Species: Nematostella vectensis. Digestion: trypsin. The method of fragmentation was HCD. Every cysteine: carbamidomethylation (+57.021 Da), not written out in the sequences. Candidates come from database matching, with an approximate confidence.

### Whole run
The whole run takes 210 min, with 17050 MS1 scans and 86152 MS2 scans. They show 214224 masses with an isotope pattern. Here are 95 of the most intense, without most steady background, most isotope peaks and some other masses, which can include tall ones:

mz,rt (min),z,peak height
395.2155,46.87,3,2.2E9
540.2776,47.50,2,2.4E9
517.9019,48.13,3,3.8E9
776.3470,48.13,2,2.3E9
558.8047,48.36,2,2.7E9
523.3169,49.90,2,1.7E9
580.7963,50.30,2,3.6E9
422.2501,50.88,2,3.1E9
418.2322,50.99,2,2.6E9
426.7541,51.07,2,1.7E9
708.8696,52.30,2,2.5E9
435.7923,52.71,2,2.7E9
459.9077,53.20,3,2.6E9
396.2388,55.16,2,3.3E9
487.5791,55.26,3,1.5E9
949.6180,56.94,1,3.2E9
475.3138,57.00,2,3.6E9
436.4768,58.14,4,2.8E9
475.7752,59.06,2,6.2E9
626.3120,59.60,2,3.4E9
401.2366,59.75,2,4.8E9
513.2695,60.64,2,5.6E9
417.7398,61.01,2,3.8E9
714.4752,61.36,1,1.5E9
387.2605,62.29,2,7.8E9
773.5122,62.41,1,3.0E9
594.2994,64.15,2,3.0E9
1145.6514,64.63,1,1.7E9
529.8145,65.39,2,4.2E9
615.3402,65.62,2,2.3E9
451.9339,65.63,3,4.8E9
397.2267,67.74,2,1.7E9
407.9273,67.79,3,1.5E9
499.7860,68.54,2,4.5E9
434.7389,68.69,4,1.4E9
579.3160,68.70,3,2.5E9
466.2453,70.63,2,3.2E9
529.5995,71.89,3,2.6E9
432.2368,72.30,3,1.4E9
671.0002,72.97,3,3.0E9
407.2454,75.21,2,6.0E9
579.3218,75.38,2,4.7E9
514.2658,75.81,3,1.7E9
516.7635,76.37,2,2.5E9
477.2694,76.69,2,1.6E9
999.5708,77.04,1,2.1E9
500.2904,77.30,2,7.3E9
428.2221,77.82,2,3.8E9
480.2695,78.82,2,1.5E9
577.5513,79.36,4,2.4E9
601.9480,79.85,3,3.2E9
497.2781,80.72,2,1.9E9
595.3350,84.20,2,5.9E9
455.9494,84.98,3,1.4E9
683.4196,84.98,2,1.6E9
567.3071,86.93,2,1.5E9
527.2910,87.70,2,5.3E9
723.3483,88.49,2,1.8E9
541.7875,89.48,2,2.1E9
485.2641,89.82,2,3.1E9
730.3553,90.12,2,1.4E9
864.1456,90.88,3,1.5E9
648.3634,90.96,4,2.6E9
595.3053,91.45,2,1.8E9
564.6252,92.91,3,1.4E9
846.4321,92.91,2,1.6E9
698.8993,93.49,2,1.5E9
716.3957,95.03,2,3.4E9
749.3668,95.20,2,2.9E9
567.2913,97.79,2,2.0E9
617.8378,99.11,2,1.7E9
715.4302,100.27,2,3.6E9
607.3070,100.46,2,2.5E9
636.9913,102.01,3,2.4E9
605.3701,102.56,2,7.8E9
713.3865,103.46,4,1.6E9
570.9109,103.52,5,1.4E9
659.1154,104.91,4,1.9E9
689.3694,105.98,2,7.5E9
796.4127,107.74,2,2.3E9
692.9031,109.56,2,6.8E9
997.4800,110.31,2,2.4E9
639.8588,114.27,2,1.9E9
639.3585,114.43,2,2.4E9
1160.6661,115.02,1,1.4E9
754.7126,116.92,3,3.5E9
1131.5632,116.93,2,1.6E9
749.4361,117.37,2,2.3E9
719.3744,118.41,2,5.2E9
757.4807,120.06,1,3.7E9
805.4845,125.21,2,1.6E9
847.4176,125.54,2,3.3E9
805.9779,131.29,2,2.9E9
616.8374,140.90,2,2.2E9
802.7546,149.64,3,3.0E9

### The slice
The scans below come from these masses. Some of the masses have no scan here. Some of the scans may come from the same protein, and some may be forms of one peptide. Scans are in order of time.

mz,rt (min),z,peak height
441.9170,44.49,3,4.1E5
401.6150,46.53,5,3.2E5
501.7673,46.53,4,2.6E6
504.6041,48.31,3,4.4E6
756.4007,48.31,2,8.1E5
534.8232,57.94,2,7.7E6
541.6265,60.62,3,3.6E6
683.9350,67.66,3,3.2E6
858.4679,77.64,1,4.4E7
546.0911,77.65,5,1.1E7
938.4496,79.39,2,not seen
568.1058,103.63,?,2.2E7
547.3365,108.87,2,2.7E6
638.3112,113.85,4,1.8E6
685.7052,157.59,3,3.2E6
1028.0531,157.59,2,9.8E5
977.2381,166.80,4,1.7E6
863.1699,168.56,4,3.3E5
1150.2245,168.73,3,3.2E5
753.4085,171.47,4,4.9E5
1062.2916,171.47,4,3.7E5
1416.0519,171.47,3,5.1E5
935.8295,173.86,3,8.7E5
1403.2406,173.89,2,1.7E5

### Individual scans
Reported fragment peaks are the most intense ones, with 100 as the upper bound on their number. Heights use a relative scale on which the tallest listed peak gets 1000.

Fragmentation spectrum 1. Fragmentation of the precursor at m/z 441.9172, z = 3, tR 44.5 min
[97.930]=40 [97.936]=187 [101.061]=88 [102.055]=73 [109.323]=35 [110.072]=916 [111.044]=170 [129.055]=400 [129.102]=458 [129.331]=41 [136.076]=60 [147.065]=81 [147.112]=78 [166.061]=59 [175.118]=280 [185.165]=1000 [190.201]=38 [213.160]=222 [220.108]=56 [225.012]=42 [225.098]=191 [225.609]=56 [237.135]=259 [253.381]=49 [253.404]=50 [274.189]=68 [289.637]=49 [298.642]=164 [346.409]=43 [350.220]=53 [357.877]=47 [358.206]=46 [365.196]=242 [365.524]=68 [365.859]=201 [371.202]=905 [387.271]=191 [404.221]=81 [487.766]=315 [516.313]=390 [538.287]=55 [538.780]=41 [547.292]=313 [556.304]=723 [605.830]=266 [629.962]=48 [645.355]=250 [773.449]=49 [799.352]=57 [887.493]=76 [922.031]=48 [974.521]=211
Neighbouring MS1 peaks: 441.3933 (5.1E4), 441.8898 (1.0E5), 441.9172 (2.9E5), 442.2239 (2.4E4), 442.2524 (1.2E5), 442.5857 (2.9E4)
Candidate: IVHSNKEELVR
Match confidence: very strong, 99%
From: Acetylserotonin O-methyltransferase (NEMVEDRAFT_v1g191334, A7SMH0)
Identified fragments: 102.055: imm(E); 110.072: imm(H); 175.118: y1; 185.165: a2; 213.160: b2; 225.098: int. HS; 237.135: int. VH; 274.189: y2; 350.220: b3; 371.202: y9³⁺; 387.271: y3; 404.221: y10³⁺; 487.766: y8²⁺; 516.313: y4; 547.292: y9-H2O²⁺; 605.830: y10²⁺; 645.355: y5; 773.449: y6; 887.493: y7; 974.521: y8

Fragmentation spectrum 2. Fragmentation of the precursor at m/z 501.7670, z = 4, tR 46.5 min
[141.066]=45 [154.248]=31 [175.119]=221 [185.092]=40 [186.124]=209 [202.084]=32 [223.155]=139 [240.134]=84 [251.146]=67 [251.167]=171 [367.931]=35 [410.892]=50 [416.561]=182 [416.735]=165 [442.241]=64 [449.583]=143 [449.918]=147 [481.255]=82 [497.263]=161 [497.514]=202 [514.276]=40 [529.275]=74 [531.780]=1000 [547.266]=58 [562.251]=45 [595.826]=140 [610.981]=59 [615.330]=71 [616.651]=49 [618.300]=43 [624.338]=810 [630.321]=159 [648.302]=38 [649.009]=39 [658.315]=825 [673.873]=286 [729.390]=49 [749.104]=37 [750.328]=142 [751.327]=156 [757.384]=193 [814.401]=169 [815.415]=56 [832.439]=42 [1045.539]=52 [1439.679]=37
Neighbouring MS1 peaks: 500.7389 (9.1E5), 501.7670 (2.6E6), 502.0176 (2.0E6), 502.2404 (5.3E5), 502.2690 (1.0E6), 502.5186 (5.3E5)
Candidate: RPSTSEVGKTETTEIGRR
Match confidence: very strong, 99%
From: Cytochrome b-c1 complex subunit Rieske, mitochondrial (NEMVEDRAFT_v1g212662, A7SI73)
Identified fragments: 175.119: y1; 185.092: int. PS; 186.124: int. GK; 251.167: y4²⁺; 416.561: y11³⁺; 416.735: y7²⁺; 442.241: b4; 449.583: y12³⁺; 449.918: y12³⁺+i; 481.255: y8²⁺; 497.263: parent-H2O⁴⁺; 497.514: parent-NH3⁴⁺; 529.275: b5; 531.780: y9²⁺; 595.826: y10²⁺; 615.330: y11-H2O²⁺; 616.651: y17³⁺; 624.338: y11²⁺; 630.321: a6; 658.315: b6; 673.873: y12²⁺; 729.390: y13-H2O²⁺; 757.384: b7; 814.401: b8; 832.439: y15²⁺

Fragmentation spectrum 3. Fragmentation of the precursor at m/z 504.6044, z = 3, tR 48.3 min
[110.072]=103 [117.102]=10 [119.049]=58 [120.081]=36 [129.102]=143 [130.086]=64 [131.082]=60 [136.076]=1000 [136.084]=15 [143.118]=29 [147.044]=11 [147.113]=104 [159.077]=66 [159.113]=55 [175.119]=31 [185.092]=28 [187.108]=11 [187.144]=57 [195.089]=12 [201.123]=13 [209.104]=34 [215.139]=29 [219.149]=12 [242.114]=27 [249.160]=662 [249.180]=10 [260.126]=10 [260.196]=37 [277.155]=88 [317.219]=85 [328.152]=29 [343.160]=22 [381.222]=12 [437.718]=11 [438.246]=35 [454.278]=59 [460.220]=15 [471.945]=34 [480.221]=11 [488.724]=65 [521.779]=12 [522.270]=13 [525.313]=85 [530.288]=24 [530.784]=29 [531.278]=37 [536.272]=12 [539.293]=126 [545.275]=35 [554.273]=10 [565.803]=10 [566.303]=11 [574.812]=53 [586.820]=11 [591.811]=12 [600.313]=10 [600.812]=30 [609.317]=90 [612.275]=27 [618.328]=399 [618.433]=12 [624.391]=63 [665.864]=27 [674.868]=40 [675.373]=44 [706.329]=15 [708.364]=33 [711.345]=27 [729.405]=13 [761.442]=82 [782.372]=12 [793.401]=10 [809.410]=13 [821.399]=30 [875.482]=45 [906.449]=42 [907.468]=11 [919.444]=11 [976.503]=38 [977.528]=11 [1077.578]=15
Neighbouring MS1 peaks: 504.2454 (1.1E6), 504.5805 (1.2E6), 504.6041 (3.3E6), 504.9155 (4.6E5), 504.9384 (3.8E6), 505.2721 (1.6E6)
Candidate: YLSATTNHVAHGLK
Match confidence: very strong, 99%
From: Cytochrome b-c1 complex subunit Rieske, mitochondrial (NEMVEDRAFT_v1g212662, A7SI73)
Identified fragments: 110.072: imm(H); 129.102: y1-H2O; 130.086: y1-NH3; 131.082: int. SA-CO; 136.076: imm(Y); 147.113: y1; 159.077: int. SA; 159.113: y3²⁺; 195.089: int. HG; 201.123: int. LS; 209.104: int. AH; 242.114: int. SAT-H2O; 249.160: a2; 260.126: int. SAT; 260.196: y2; 277.155: b2; 317.219: y3; 381.222: y7²⁺; 438.246: y8²⁺; 454.278: y4; 525.313: y5; 530.288: y10-H2O²⁺; 530.784: y10-NH3²⁺; 536.272: b5; 539.293: y10²⁺; 565.803: y11-H2O²⁺; 566.303: y11-NH3²⁺; 574.812: y11²⁺; 609.317: y12-H2O²⁺; 618.328: y12²⁺; 665.864: y13-H2O²⁺; 674.868: y13²⁺; 675.373: y13²⁺+i; 761.442: y7; 875.482: y8; 1077.578: y10

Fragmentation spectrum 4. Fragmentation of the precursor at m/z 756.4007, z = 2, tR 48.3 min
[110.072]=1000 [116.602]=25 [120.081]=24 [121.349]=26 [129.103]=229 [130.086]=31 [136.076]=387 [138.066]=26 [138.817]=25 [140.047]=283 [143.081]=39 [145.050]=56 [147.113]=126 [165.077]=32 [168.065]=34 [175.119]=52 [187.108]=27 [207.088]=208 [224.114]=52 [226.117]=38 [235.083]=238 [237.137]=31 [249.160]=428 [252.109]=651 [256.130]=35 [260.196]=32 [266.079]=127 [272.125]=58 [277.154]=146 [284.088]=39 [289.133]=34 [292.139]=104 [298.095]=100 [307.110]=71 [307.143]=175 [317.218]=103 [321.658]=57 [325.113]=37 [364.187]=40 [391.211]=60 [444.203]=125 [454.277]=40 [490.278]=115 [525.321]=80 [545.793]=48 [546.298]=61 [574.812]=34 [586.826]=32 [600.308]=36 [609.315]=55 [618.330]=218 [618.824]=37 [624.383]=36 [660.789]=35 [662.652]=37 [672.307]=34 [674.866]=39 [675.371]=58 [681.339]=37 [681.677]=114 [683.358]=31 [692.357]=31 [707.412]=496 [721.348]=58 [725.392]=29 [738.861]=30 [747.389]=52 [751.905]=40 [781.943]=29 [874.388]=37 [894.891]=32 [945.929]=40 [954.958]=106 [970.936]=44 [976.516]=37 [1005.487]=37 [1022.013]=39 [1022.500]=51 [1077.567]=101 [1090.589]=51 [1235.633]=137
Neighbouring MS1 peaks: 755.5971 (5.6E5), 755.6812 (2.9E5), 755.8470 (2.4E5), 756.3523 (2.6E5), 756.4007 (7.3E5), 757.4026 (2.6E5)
Same neutral mass as scan 3, in a different charge state and at about the same time. The peaks in common include scan 3's y2, y3, y4, y5, y10, y11²⁺, y12²⁺ and y13²⁺.
Candidate: YLSATTNHVAHGLK
Match confidence: very strong, 99%
From: Cytochrome b-c1 complex subunit Rieske, mitochondrial (NEMVEDRAFT_v1g212662, A7SI73)
Identified fragments: 110.072: imm(H); 129.103: y1-H2O; 130.086: y1-NH3; 136.076: imm(Y); 147.113: y1; 249.160: a2; 260.196: y2; 277.154: b2; 317.218: y3; 364.187: b3; 454.277: y4; 525.321: y5; 574.812: y11²⁺; 609.315: y12-H2O²⁺; 618.330: y12²⁺; 624.383: y6; 674.866: y13²⁺; 675.371: y13²⁺+i; 683.358: b13²⁺; 747.389: parent-H2O²⁺; 1077.567: y10; 1235.633: y12

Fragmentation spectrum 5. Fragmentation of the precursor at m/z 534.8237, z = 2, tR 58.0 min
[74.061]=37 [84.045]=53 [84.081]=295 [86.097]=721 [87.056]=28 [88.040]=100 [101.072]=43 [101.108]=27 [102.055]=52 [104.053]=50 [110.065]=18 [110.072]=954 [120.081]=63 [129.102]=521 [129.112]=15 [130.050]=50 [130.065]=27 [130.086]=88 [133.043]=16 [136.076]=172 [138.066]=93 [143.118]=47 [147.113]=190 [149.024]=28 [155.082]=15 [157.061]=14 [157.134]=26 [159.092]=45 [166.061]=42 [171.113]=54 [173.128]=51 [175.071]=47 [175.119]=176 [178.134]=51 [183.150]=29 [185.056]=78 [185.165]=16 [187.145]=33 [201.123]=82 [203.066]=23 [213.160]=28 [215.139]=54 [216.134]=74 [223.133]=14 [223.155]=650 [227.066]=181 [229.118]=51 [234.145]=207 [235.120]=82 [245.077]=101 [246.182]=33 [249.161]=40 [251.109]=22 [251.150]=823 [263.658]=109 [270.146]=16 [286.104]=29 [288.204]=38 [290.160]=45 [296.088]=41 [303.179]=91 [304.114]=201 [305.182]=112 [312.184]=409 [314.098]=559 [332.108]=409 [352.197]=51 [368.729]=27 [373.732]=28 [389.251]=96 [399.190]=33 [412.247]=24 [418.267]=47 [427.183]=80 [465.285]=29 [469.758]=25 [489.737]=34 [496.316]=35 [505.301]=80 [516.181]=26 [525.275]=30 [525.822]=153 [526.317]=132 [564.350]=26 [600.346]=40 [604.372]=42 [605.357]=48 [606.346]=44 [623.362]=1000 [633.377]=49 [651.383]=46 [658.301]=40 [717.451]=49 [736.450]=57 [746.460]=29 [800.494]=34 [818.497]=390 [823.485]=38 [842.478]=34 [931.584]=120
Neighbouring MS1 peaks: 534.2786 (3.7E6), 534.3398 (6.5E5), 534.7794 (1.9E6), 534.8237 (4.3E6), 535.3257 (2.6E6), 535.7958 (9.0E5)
Candidate: HLTIVSLASK
Match confidence: very strong, 99%
From: PCI domain-containing protein (NEMVEDRAFT_v1g244366, A7SCT7)
Identified fragments: 74.061: imm(T); 84.081: imm(K-NH3); 86.097: imm(L/I); 101.108: imm(K); 110.072: imm(H); 129.102: y1-H2O; 130.086: y1-NH3; 147.113: y1; 173.128: int. SL-CO; 185.165: int. IV-CO; 187.145: int. LT-CO; 201.123: int. SL; 213.160: int. IV; 215.139: int. LT; 216.134: y2-H2O; 223.155: a2; 234.145: y2; 251.150: b2; 305.182: y3; 352.197: b3; 373.732: b7-H2O²⁺; 418.267: y4; 465.285: b4; 505.301: y5; 525.822: parent-H2O²⁺; 526.317: parent-NH3²⁺; 564.350: b5; 604.372: y6; 633.377: b6-H2O; 651.383: b6; 717.451: y7; 746.460: b7-H2O; 800.494: y8-H2O; 818.497: y8; 931.584: y9

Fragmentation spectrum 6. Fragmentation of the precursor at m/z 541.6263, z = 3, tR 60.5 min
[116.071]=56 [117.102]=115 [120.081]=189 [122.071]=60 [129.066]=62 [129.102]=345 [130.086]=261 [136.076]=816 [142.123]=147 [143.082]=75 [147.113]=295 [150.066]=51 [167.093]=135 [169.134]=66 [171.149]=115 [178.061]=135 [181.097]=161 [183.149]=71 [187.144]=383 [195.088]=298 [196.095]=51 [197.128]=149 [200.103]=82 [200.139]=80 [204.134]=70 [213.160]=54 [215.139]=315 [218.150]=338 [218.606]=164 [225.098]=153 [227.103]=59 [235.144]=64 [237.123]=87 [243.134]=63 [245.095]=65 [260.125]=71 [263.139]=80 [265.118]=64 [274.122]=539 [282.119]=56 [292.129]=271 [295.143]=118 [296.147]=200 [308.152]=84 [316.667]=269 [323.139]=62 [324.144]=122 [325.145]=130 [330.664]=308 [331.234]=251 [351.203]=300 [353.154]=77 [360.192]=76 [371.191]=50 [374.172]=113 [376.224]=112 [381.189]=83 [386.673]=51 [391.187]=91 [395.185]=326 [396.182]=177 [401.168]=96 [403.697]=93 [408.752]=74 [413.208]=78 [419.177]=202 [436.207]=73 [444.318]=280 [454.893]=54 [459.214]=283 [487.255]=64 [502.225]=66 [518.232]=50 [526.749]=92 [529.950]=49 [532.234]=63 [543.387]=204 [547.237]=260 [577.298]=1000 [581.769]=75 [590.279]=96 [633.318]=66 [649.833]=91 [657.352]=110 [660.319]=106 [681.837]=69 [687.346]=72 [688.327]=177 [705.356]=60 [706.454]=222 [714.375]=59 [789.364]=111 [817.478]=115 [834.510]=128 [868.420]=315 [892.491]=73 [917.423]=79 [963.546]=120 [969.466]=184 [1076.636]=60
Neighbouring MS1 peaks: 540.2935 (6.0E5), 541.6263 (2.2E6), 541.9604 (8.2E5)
Candidate: GHSHQLEQYVLLAK
Match confidence: very strong, 99%
From: PCI domain-containing protein (NEMVEDRAFT_v1g244366, A7SCT7)
Identified fragments: 129.102: y1-H2O; 130.086: y1-NH3; 136.076: imm(Y); 147.113: y1; 167.093: a2; 195.088: b2; 200.139: y2-H2O; 213.160: int. VL; 215.139: int. LE-CO; 218.150: y2; 225.098: int. HS; 235.144: int. YV-CO; 243.134: int. LE; 263.139: int. YV; 265.118: b5-H2O²⁺; 274.122: b5²⁺; 282.119: b3; 292.129: int. QY; 330.664: b6²⁺; 331.234: y3; 353.154: int. SHQ; 371.191: int. QLE; 376.224: int. YVL; 386.673: b7-NH3²⁺; 395.185: b7²⁺; 401.168: b4-H2O; 419.177: b4; 444.318: y4; 459.214: b8²⁺; 532.234: b9-NH3²⁺; 543.387: y5; 547.237: b5; 581.769: b10-NH3²⁺; 590.279: b10²⁺; 660.319: b6; 706.454: y6; 789.364: b7; 817.478: y7-NH3; 834.510: y7; 917.423: b8; 963.546: y8; 1076.636: y9

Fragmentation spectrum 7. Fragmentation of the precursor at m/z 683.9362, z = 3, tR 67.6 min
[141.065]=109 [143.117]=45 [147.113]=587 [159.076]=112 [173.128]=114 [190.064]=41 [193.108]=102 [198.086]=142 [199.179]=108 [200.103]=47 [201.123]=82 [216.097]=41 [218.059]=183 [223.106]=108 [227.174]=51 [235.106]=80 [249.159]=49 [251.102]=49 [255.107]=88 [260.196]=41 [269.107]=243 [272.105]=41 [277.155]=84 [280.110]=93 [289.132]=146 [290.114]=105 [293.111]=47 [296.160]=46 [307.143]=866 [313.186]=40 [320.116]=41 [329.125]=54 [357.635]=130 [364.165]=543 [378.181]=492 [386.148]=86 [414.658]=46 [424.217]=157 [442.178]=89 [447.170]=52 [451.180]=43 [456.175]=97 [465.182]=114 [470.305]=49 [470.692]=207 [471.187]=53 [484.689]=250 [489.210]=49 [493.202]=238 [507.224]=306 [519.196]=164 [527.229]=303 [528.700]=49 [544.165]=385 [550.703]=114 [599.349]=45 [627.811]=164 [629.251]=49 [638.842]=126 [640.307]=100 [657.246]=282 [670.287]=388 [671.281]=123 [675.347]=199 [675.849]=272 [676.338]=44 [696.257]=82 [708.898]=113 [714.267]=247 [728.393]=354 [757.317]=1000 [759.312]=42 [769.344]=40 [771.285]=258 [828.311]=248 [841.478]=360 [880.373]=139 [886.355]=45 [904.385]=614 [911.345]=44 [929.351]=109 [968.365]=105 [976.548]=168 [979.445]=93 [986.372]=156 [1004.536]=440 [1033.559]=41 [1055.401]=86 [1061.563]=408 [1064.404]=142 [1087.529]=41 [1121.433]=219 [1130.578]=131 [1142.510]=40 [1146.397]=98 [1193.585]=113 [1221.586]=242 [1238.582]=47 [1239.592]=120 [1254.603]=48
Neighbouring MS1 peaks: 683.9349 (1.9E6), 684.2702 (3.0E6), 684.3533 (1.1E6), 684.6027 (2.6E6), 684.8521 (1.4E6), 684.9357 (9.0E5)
Candidate: HMCDLGGGTGCFSYEACK
Match confidence: very strong, 99%
From: Acetylserotonin O-methyltransferase (NEMVEDRAFT_v1g191334, A7SMH0)
Identified fragments: 141.065: int. GT-H2O; 147.113: y1; 159.076: int. GT; 190.064: int. GC-CO; 198.086: int. GGT-H2O; 216.097: int. GGT; 218.059: int. GC; 223.106: int. SY-CO; 235.106: int. FS; 251.102: int. SY; 269.107: b2; 289.132: y2-H2O; 290.114: y2-NH3; 293.111: int. YE; 307.143: y2; 320.116: b5-H2O²⁺; 329.125: b5²⁺; 357.635: b6²⁺; 378.181: y3; 386.148: b7²⁺; 414.658: b8²⁺; 451.180: int. SYEA; 456.175: b9-H2O²⁺; 465.182: b9²⁺; 484.689: b10-H2O²⁺; 489.210: y4-H2O; 507.224: y4; 544.165: b4; 629.251: a5; 657.246: b5; 670.287: y5; 696.257: b6-H2O; 714.267: b6; 757.317: y6; 771.285: b7; 828.311: b8; 904.385: y7; 911.345: b9-H2O; 929.351: b9; 968.365: b10-H2O; 986.372: b10; 1064.404: y8; 1121.433: y9; 1146.397: b11

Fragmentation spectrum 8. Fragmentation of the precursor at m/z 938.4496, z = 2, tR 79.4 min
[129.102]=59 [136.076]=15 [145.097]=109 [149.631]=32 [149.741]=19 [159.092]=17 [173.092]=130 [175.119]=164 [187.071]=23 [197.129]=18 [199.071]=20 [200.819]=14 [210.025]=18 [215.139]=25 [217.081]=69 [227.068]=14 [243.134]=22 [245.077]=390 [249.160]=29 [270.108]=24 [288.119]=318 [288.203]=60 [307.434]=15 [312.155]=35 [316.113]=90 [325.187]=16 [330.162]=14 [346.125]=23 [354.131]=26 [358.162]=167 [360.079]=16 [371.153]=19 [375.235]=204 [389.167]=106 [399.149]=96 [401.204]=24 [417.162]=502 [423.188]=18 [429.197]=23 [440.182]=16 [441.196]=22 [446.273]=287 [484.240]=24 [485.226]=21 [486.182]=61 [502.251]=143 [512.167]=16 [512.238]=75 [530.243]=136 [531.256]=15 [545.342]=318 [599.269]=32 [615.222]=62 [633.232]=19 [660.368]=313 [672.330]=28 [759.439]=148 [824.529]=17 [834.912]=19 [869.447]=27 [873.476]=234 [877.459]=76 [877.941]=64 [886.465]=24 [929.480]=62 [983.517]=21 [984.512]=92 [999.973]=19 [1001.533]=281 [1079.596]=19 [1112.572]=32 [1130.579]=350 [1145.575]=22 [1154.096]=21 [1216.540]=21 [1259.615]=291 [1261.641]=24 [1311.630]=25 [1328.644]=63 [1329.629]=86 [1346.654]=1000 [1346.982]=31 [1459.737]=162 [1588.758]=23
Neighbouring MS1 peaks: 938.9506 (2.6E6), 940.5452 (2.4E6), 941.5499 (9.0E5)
Candidate: TADEISEEQNVDVASLR
Match confidence: very strong, 99%
From: Cytochrome b-c1 complex subunit Rieske, mitochondrial (NEMVEDRAFT_v1g212662, A7SI73)
Identified fragments: 145.097: a2; 173.092: b2; 175.119: y1; 187.071: int. AD; 199.071: int. SE-H2O; 215.139: int. EI-CO; 217.081: int. SE; 227.068: int. DE-H2O; 243.134: int. EI; 245.077: int. DE; 270.108: b3-H2O; 288.119: b3; 288.203: y2; 316.113: int. ADE; 346.125: int. SEE; 358.162: int. DEI; 375.235: y3; 389.167: a4; 399.149: b4-H2O; 417.162: b4; 429.197: int. ADEI; 446.273: y4; 502.251: a5; 512.238: b5-H2O; 530.243: b5; 545.342: y5; 599.269: b6-H2O; 660.368: y6; 759.439: y7; 873.476: y8; 983.517: y9-H2O; 984.512: y9-NH3; 1001.533: y9; 1112.572: y10-H2O; 1130.579: y10; 1216.540: b11; 1259.615: y11; 1328.644: y12-H2O; 1329.629: y12-NH3; 1346.654: y12; 1459.737: y13

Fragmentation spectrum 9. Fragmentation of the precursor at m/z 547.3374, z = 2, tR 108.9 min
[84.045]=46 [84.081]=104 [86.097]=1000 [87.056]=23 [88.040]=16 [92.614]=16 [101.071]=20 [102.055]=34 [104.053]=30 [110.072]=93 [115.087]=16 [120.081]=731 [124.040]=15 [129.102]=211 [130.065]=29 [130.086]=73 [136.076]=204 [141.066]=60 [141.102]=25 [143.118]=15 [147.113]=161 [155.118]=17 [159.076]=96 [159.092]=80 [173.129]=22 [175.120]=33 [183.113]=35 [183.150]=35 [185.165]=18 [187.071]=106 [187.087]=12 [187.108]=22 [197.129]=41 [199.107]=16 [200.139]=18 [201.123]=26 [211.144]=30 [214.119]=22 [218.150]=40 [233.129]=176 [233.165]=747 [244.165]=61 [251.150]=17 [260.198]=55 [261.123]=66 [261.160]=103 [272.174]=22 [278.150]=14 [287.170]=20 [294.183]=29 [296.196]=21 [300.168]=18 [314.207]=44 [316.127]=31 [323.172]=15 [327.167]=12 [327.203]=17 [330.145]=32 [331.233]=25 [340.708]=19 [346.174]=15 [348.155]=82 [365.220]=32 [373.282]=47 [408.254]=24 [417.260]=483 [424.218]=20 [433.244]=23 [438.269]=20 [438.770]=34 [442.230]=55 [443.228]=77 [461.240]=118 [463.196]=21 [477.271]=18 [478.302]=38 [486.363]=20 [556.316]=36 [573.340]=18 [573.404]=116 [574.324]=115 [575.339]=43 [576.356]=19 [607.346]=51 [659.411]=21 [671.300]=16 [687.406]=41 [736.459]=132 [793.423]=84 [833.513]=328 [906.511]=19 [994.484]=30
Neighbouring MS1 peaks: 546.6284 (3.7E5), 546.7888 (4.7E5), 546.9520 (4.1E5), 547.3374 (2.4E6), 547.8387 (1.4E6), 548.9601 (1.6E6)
Candidate: FIPYSLLLK
Match confidence: very strong, 99%
From: PCI domain-containing protein (NEMVEDRAFT_v1g244366, A7SCT7)
Identified fragments: 84.081: imm(K-NH3); 86.097: imm(L/I); 120.081: imm(F); 129.102: y1-H2O; 130.086: y1-NH3; 136.076: imm(Y); 147.113: y1; 173.129: int. SL-CO; 183.113: int. SL-H2O; 183.150: int. IP-CO; 201.123: int. SL; 211.144: int. IP; 233.129: int. PY-CO; 233.165: a2; 260.198: y2; 261.123: int. PY; 261.160: b2; 296.196: int. SLL-H2O; 314.207: int. SLL; 330.145: int. PYS-H2O; 348.155: int. PYS; 373.282: y3; 408.254: y7-H2O²⁺; 417.260: y7²⁺; 461.240: int. IPYS; 477.271: int. YSLL; 486.363: y4; 574.324: int. PYSLL; 687.406: int. PYSLLL; 736.459: y6; 833.513: y7

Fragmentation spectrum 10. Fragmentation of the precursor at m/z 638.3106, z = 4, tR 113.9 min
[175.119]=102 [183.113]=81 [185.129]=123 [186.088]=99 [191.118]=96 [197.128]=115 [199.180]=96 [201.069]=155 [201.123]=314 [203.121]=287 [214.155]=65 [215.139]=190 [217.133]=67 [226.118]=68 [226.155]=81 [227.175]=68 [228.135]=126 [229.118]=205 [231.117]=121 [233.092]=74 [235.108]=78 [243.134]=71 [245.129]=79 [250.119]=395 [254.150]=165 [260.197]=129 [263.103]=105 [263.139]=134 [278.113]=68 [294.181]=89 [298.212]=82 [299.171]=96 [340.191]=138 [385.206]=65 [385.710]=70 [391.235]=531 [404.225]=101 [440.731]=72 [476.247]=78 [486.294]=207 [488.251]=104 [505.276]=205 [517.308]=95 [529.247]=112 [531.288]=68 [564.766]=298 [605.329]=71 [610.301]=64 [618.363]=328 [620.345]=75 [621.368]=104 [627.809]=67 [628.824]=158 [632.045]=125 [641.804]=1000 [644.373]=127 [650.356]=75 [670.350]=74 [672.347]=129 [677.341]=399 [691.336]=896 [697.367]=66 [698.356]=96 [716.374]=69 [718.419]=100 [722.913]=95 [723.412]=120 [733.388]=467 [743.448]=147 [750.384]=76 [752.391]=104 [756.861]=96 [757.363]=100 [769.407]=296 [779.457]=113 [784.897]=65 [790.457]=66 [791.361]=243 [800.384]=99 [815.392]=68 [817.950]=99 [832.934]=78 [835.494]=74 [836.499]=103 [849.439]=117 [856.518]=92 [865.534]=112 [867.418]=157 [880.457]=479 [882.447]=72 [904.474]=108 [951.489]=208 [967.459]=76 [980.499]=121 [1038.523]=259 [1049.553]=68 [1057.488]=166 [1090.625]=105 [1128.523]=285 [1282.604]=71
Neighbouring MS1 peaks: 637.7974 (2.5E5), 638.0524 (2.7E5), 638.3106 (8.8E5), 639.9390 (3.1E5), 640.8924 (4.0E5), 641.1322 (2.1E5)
Candidate: FDCVHRLEAPGVMSAFDLNPFK
Match confidence: very strong, 99%
From: Acetylserotonin O-methyltransferase (NEMVEDRAFT_v1g191334, A7SMH0)
Identified fragments: 201.123: int. DL-CO; 203.121: int. VM-CO; 215.139: int. LE-CO; 217.133: int. PF-CO; 226.118: int. APG; 228.135: int. LN; 229.118: int. DL; 231.117: int. VM; 235.108: a2; 243.134: int. LE; 245.129: int. PF; 254.150: int. PGV; 263.103: b2; 294.181: y2; 391.235: y3; 440.731: y7²⁺; 476.247: y8²⁺; 488.251: y4-NH3; 505.276: y4; 529.247: b8²⁺; 564.766: b9²⁺; 618.363: y5; 641.804: b11²⁺; 691.336: b12²⁺; 733.388: y6; 756.861: b13²⁺; 757.363: b13²⁺+i; 791.361: b14-H2O²⁺; 800.384: b14²⁺; 880.457: y7; 951.489: y8; 1038.523: y9; 1057.488: b8; 1128.523: b9; 1282.604: b11

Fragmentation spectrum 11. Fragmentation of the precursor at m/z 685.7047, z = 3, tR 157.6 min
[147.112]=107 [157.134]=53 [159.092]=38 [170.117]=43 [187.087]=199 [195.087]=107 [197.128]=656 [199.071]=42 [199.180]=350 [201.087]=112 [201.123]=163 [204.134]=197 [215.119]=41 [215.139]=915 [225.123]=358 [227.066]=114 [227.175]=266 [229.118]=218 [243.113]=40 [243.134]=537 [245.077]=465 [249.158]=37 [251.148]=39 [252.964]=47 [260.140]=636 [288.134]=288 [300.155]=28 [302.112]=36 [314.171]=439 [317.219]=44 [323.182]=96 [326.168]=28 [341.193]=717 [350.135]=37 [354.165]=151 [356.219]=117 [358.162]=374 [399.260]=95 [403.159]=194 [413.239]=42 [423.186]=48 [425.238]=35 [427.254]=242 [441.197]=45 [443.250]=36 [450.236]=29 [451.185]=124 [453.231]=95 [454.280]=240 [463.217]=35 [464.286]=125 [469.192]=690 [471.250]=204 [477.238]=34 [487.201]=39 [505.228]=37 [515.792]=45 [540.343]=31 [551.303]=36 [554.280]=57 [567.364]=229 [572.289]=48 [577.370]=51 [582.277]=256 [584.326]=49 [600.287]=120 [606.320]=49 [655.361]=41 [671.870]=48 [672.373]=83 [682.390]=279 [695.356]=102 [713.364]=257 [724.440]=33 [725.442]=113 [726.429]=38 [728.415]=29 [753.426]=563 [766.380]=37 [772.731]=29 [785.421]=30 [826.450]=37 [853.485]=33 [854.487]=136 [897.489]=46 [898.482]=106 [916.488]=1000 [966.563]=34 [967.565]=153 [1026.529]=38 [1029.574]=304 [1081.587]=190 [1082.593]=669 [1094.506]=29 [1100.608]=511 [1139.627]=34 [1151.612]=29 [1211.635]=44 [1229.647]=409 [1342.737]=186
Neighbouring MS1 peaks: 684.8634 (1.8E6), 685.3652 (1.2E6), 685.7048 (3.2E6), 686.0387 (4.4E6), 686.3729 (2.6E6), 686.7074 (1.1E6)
Candidate: ELEDLIIEAIYADIIHGK
Match confidence: very strong, 99%
From: PCI domain-containing protein (NEMVEDRAFT_v1g244366, A7SCT7)
Identified fragments: 147.112: y1; 195.087: int. HG; 199.180: int. LI-CO; 201.087: int. EA; 201.123: int. DL-CO; 204.134: y2; 215.139: a2; 225.123: b2-H2O; 227.066: int. ED-H2O; 227.175: int. LI; 229.118: int. DL; 243.134: b2; 245.077: int. ED; 251.148: int. IH; 300.155: int. ADI; 314.171: int. IEA; 323.182: y3-H2O; 341.193: y3; 350.135: int. YAD; 354.165: b3-H2O; 356.219: int. IIE; 358.162: int. LED; 413.239: int. ADII; 427.254: int. IIEA; 450.236: y8-NH3²⁺; 454.280: y4; 463.217: int. IYAD; 469.192: b4-H2O; 487.201: b4; 567.364: y5; 572.289: a5; 582.277: b5-H2O; 600.287: b5; 606.320: y11-H2O²⁺; 671.870: y12²⁺; 682.390: y6; 695.356: b6-H2O; 713.364: b6; 728.415: y13²⁺; 753.426: y7; 826.450: b7; 898.482: y8-H2O; 916.488: y8; 1026.529: b9; 1029.574: y9; 1082.593: y10-H2O; 1100.608: y10; 1139.627: b10; 1211.635: y11-H2O; 1229.647: y11; 1342.737: y12

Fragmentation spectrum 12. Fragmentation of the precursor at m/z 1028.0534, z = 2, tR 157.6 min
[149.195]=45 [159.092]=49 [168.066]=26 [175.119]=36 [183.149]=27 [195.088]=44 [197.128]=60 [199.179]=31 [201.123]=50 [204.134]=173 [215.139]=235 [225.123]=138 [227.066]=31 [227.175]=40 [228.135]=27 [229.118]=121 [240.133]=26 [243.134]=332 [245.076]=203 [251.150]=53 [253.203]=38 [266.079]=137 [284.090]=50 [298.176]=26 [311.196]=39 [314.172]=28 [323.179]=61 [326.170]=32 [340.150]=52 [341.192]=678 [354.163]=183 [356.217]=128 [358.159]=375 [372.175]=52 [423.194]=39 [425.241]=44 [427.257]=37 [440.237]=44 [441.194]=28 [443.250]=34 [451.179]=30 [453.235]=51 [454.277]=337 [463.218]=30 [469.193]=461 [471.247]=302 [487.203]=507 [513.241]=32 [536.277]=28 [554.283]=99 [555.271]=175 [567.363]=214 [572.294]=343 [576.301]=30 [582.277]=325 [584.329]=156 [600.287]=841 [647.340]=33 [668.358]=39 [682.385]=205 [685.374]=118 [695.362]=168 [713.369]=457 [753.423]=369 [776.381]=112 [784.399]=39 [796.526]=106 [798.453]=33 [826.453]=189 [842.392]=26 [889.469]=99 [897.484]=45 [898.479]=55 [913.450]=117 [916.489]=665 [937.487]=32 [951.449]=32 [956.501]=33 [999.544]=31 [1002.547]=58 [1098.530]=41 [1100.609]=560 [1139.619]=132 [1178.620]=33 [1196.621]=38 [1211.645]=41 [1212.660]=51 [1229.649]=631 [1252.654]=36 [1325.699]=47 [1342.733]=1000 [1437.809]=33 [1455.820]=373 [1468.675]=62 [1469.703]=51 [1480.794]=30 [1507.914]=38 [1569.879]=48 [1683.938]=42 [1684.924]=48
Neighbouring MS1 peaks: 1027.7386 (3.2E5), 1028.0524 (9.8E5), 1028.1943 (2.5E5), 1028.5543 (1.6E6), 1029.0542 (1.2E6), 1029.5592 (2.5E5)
Same neutral mass as scan 11, at another charge and at about the same time. The peaks in common include scan 11's y4, y5, y6, y7, y8, y10, y11 and y12.
Candidate: ELEDLIIEAIYADIIHGK
Match confidence: very strong, 99%
From: PCI domain-containing protein (NEMVEDRAFT_v1g244366, A7SCT7)
Identified fragments: 195.088: int. HG; 199.179: int. LI-CO; 201.123: int. DL-CO; 204.134: y2; 215.139: a2; 225.123: b2-H2O; 227.066: int. ED-H2O; 227.175: int. LI; 229.118: int. DL; 243.134: b2; 245.076: int. ED; 251.150: int. IH; 314.172: int. IEA; 340.150: int. LED-H2O; 341.192: y3; 354.163: b3-H2O; 356.217: int. IIE; 358.159: int. LED; 372.175: b3; 427.257: int. IIEA; 454.277: y4; 463.218: int. IYAD; 469.193: b4-H2O; 471.247: int. LEDL; 487.203: b4; 567.363: y5; 572.294: a5; 582.277: b5-H2O; 600.287: b5; 682.385: y6; 685.374: a6; 695.362: b6-H2O; 713.369: b6; 753.423: y7; 826.453: b7; 898.479: y8-H2O; 916.489: y8; 937.487: b8-H2O; 1100.609: y10; 1139.619: b10; 1211.645: y11-H2O; 1229.649: y11; 1325.699: y12-NH3; 1342.733: y12; 1437.809: y13-H2O; 1455.820: y13; 1683.938: y15

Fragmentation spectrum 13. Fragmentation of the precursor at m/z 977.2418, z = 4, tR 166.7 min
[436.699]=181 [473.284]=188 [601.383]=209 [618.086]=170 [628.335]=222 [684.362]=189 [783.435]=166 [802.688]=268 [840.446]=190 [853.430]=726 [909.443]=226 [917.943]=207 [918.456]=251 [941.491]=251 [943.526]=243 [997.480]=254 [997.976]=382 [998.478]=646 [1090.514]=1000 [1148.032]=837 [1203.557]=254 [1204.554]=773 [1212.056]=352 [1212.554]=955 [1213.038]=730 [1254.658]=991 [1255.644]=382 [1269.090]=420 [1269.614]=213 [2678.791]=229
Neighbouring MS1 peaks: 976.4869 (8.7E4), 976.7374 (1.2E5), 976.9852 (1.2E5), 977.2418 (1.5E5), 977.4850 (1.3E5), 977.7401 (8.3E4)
Candidate: DIKPETVGTIAEILQDWCQSCDSILNSIDKQIGR isolated at M+3
Match confidence: moderate, 80%
Other candidates: DIKPETVGTIAEILQ[+0.9840]DWCQSCDSILNSIDKQIGR isolated at M+2 (very weak, 5%)
Deamidation and a 13C precursor both add about 1 Da.
From: PCI domain-containing protein (NEMVEDRAFT_v1g244366, A7SCT7)
Identified fragments, taking the likeliest candidate: 473.284: y4; 601.383: y5; 684.362: b6; 783.435: b7; 840.446: b8; 853.430: y15²⁺; 941.491: b9; 997.480: y17²⁺; 997.976: y17²⁺+i; 998.478: y17²⁺+2i; 1090.514: y18²⁺; 1148.032: y19²⁺; 1203.557: y20-NH3²⁺; 1212.056: y20²⁺; 1212.554: y20²⁺+i; 1254.658: b12

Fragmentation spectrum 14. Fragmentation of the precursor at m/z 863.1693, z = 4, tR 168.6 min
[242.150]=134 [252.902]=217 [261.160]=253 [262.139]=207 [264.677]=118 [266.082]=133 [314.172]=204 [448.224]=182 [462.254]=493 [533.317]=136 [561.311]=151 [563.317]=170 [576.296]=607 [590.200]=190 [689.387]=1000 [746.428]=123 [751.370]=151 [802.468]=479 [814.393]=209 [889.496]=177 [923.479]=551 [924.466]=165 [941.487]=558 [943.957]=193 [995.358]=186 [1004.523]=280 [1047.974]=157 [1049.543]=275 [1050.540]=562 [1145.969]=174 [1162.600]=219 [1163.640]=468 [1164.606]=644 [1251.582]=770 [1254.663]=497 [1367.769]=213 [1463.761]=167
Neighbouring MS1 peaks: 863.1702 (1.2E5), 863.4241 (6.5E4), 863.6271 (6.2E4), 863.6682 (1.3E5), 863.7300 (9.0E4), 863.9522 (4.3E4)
Candidate: DIKPETVGTIAEILQDWCQSCDSILNSIDK isolated at M+1
Match confidence: strong, 85%
From: PCI domain-containing protein (NEMVEDRAFT_v1g244366, A7SCT7)
Identified fragments: 242.150: int. LQ; 262.139: y2; 314.172: int. IAE; 462.254: y4; 563.317: b11²⁺; 576.296: y5; 590.200: int. QDWC; 689.387: y6; 802.468: y7; 889.496: y8; 923.479: b9-H2O; 924.466: b9-NH3; 941.487: b9; 1004.523: y9; 1251.582: y11; 1254.663: b12

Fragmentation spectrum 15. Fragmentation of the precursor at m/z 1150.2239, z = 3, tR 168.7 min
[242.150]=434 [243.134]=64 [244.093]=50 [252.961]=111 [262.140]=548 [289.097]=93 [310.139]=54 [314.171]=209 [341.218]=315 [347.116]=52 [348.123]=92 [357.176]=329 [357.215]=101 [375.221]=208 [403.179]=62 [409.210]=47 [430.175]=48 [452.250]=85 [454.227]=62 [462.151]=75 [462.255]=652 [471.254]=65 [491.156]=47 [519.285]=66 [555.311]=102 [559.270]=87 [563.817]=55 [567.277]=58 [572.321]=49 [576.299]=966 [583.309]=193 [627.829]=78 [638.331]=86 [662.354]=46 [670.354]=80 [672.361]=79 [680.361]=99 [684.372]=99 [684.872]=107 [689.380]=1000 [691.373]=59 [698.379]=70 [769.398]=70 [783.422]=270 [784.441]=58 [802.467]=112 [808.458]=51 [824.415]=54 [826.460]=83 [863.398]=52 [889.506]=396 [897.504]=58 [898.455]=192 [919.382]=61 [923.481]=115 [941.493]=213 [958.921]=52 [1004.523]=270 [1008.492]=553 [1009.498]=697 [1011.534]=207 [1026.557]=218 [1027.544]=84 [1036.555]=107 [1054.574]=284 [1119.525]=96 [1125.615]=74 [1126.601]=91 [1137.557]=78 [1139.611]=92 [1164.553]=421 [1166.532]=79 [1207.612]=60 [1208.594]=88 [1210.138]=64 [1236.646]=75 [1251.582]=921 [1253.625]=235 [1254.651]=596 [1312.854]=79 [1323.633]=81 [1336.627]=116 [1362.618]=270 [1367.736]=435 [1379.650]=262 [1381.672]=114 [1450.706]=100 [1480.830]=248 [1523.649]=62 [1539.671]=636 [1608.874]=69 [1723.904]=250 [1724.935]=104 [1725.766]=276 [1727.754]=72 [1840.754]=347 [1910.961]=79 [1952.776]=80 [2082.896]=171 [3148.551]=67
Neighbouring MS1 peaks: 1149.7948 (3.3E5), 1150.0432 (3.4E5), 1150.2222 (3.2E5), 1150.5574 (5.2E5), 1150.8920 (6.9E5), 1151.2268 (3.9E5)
Candidate: DIKPETVGTIAEILQDWCQSCDSILNSIDK
Match confidence: very strong, 99%
From: PCI domain-containing protein (NEMVEDRAFT_v1g244366, A7SCT7)
Identified fragments: 242.150: int. LQ; 243.134: int. EI; 244.093: int. QD; 262.140: y2; 289.097: int. CQ; 314.171: int. IAE; 341.218: int. ILN; 347.116: int. WC; 357.176: int. LQD; 357.215: b3; 375.221: y3; 462.255: y4; 471.254: b9²⁺; 491.156: int. QSCD; 519.285: b10-NH3²⁺; 555.311: a5; 559.270: y5-NH3; 576.299: y5; 583.309: b5; 627.829: b12²⁺; 672.361: y6-NH3; 684.372: b13²⁺; 684.872: b13²⁺+i; 689.380: y6; 783.422: b7; 784.441: y7-H2O; 802.467: y7; 889.506: y8; 923.481: b9-H2O; 941.493: b9; 1004.523: y9; 1036.555: b10-H2O; 1054.574: b10; 1125.615: b11; 1164.553: y10; 1236.646: b12-H2O; 1251.582: y11; 1254.651: b12; 1362.618: y12-NH3; 1367.736: b13; 1379.650: y12; 1480.830: b14; 1539.671: y13; 1608.874: b15; 1723.904: b16; 1725.766: y14; 1840.754: y15

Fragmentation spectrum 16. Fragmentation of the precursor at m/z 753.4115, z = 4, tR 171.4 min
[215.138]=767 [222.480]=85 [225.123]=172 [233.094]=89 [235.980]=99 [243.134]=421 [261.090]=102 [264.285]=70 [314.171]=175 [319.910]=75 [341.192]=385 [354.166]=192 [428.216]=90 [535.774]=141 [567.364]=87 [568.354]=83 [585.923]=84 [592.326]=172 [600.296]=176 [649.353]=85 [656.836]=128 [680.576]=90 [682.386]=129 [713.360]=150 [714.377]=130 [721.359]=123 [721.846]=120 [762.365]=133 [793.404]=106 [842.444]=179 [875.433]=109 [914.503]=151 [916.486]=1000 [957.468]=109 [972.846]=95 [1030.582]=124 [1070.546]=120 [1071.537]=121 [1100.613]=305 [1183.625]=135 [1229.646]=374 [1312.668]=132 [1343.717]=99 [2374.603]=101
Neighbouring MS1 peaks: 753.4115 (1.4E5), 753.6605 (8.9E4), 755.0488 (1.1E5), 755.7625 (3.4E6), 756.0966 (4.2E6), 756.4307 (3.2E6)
Candidate: ELEISNLRELEDLIIEAIYADIIHGK isolated at M+1
Match confidence: strong, 85%
From: PCI domain-containing protein (NEMVEDRAFT_v1g244366, A7SCT7)
Identified fragments: 215.138: a2; 225.123: b2-H2O; 243.134: b2; 314.171: int. IEA; 341.192: y3; 354.166: b3-H2O; 567.364: y5; 682.386: y6; 721.359: b12²⁺; 916.486: y8; 1100.613: y10; 1229.646: y11

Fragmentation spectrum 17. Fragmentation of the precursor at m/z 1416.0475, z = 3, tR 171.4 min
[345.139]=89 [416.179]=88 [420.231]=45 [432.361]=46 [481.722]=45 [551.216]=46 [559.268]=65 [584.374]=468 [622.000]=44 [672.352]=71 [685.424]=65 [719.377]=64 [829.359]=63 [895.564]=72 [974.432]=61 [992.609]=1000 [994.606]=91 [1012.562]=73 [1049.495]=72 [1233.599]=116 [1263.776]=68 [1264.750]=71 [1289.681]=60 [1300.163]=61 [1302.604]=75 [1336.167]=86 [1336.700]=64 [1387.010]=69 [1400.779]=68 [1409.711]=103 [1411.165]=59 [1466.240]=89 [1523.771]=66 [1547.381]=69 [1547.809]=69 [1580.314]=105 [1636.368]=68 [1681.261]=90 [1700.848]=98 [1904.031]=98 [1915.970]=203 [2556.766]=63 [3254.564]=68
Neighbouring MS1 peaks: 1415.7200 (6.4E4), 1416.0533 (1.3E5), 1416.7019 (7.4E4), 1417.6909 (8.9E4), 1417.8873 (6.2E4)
Candidate: TENAPFWQLLNIFAFGTYTDYKDN[+0.9840]MGTLPPLTPVQIK isolated at M+1
Match confidence: strong, 85%
From: PCI domain-containing protein (NEMVEDRAFT_v1g244366, A7SCT7)
Identified fragments: 345.139: b3; 416.179: b4; 559.268: int. PFWQ; 584.374: y5; 672.352: int. PFWQL; 685.424: y6; 829.359: b7-NH3; 895.564: y8; 974.432: b8; 992.609: y9; 1263.776: y12; 1302.604: b22-NH3²⁺; 1336.167: y24²⁺; 1409.711: y25²⁺; 1466.240: y26²⁺; 1636.368: y29²⁺

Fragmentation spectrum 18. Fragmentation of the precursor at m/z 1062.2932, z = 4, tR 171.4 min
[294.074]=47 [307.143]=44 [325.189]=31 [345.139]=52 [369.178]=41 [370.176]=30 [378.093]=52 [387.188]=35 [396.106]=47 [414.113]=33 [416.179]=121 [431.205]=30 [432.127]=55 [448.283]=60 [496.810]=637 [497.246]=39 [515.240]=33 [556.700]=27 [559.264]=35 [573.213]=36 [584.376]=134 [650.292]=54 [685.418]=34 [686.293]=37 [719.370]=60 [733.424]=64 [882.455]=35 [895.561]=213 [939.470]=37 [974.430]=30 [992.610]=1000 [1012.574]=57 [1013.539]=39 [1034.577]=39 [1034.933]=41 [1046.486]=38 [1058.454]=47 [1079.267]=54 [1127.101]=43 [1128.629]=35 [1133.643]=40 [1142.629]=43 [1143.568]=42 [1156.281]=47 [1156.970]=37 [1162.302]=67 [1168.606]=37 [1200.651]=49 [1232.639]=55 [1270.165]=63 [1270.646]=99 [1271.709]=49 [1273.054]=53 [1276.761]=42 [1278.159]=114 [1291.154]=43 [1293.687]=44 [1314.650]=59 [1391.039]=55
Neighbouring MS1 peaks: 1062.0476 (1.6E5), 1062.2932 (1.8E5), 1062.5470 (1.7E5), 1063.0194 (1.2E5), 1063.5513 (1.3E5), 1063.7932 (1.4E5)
Candidate: TENAPFWQLLNIFAFGTYTDYKDNMGTLPPLTPVQIK isolated at M+2
Match confidence: weak, 55%
From: PCI domain-containing protein (NEMVEDRAFT_v1g244366, A7SCT7), if the peptide is right
Identified fragments: 325.189: int. PVQ; 345.139: b3; 416.179: b4; 431.205: int. PFW; 448.283: y8²⁺; 496.810: y9²⁺; 559.264: int. PFWQ; 584.376: y5; 685.418: y6; 895.561: y8; 974.430: b8; 992.610: y9; 1291.154: y23-H2O²⁺; 1314.650: b11

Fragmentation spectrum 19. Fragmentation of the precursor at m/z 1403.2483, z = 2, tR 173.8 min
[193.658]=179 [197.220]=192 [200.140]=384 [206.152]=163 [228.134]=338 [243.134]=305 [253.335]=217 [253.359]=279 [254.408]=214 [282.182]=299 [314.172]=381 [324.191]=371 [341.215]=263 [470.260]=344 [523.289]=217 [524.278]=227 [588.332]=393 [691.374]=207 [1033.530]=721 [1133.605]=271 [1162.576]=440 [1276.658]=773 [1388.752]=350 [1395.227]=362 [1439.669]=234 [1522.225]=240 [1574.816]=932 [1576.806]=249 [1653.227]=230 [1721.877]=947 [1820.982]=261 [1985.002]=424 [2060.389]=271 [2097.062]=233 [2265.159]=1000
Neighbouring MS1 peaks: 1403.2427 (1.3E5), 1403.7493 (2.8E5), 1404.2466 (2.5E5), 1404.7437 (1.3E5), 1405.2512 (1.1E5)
Candidate: QVLEAPALYVFGELIEMSNIQELAK
Match confidence: strong, 90%
From: PCI domain-containing protein (NEMVEDRAFT_v1g244366, A7SCT7)
Identified fragments: 200.140: a2; 228.134: b2; 243.134: int. LE; 282.182: int. PAL; 314.172: int. LEA; 324.191: b3-NH3; 341.215: b3; 470.260: b4; 523.289: b5-H2O; 524.278: b5-NH3; 588.332: y5; 691.374: b7-H2O; 1033.530: y9; 1162.576: y10; 1388.752: y12; 1574.816: y14; 1721.877: y15; 1820.982: y16; 2097.062: y18; 2265.159: y20

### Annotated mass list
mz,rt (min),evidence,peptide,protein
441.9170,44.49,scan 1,IVHSNKEELVR,Acetylserotonin O-methyltransferase (A7SMH0)
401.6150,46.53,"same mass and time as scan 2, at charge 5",RPSTSEVGKTETTEIGRR,"Cytochrome b-c1 complex subunit Rieske, mitochondrial (A7SI73)"
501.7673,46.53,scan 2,RPSTSEVGKTETTEIGRR,"Cytochrome b-c1 complex subunit Rieske, mitochondrial (A7SI73)"
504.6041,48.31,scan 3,YLSATTNHVAHGLK,"Cytochrome b-c1 complex subunit Rieske, mitochondrial (A7SI73)"
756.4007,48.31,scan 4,YLSATTNHVAHGLK,"Cytochrome b-c1 complex subunit Rieske, mitochondrial (A7SI73)"
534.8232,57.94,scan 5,HLTIVSLASK,PCI domain-containing protein (A7SCT7)
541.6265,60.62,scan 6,GHSHQLEQYVLLAK,PCI domain-containing protein (A7SCT7)
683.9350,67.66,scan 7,HMCDLGGGTGCFSYEACK,Acetylserotonin O-methyltransferase (A7SMH0)
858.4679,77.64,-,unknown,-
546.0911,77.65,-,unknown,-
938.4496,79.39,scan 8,TADEISEEQNVDVASLR,"Cytochrome b-c1 complex subunit Rieske, mitochondrial (A7SI73)"
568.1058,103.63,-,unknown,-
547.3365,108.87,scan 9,FIPYSLLLK,PCI domain-containing protein (A7SCT7)
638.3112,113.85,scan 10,FDCVHRLEAPGVMSAFDLNPFK,Acetylserotonin O-methyltransferase (A7SMH0)
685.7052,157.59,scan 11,ELEDLIIEAIYADIIHGK,PCI domain-containing protein (A7SCT7)
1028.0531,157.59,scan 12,ELEDLIIEAIYADIIHGK,PCI domain-containing protein (A7SCT7)
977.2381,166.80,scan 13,DIKPETVGTIAEILQDWCQSCDSILNSIDKQIGR isolated at M+3 (uncertain),PCI domain-containing protein (A7SCT7)
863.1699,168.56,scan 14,DIKPETVGTIAEILQDWCQSCDSILNSIDK isolated at M+1,PCI domain-containing protein (A7SCT7)
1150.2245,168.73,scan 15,DIKPETVGTIAEILQDWCQSCDSILNSIDK,PCI domain-containing protein (A7SCT7)
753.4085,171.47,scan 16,ELEISNLRELEDLIIEAIYADIIHGK isolated at M+1,PCI domain-containing protein (A7SCT7)
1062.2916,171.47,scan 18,TENAPFWQLLNIFAFGTYTDYKDNMGTLPPLTPVQIK isolated at M+2 (uncertain),"PCI domain-containing protein (A7SCT7), if the peptide is right"
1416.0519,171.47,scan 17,TENAPFWQLLNIFAFGTYTDYKDN[+0.9840]MGTLPPLTPVQIK isolated at M+1,PCI domain-containing protein (A7SCT7)
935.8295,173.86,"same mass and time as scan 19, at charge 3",QVLEAPALYVFGELIEMSNIQELAK,PCI domain-containing protein (A7SCT7)
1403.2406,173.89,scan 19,QVLEAPALYVFGELIEMSNIQELAK,PCI domain-containing protein (A7SCT7)

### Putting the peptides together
- Scans 1, 7 and 10: 3 peptides of Acetylserotonin O-methyltransferase (NEMVEDRAFT_v1g191334, A7SMH0). These scans cover residues 148-158 and 163-202 of its 358 residues.
- Scans 2, 3, 4 and 8: 3 peptides of Cytochrome b-c1 complex subunit Rieske, mitochondrial (NEMVEDRAFT_v1g212662, A7SI73). These scans cover residues 14-27, 80-97 and 166-182 of its 260 residues.
- Scans 5, 6, 9, 11, 12, 13, 14, 15, 16, 17 and 19: 9 peptides of PCI domain-containing protein (NEMVEDRAFT_v1g244366, A7SCT7). These scans cover residues 8-21, 34-95, 99-108, 111-145 and 162-195 of its 271 residues. Scan 18 may belong here too.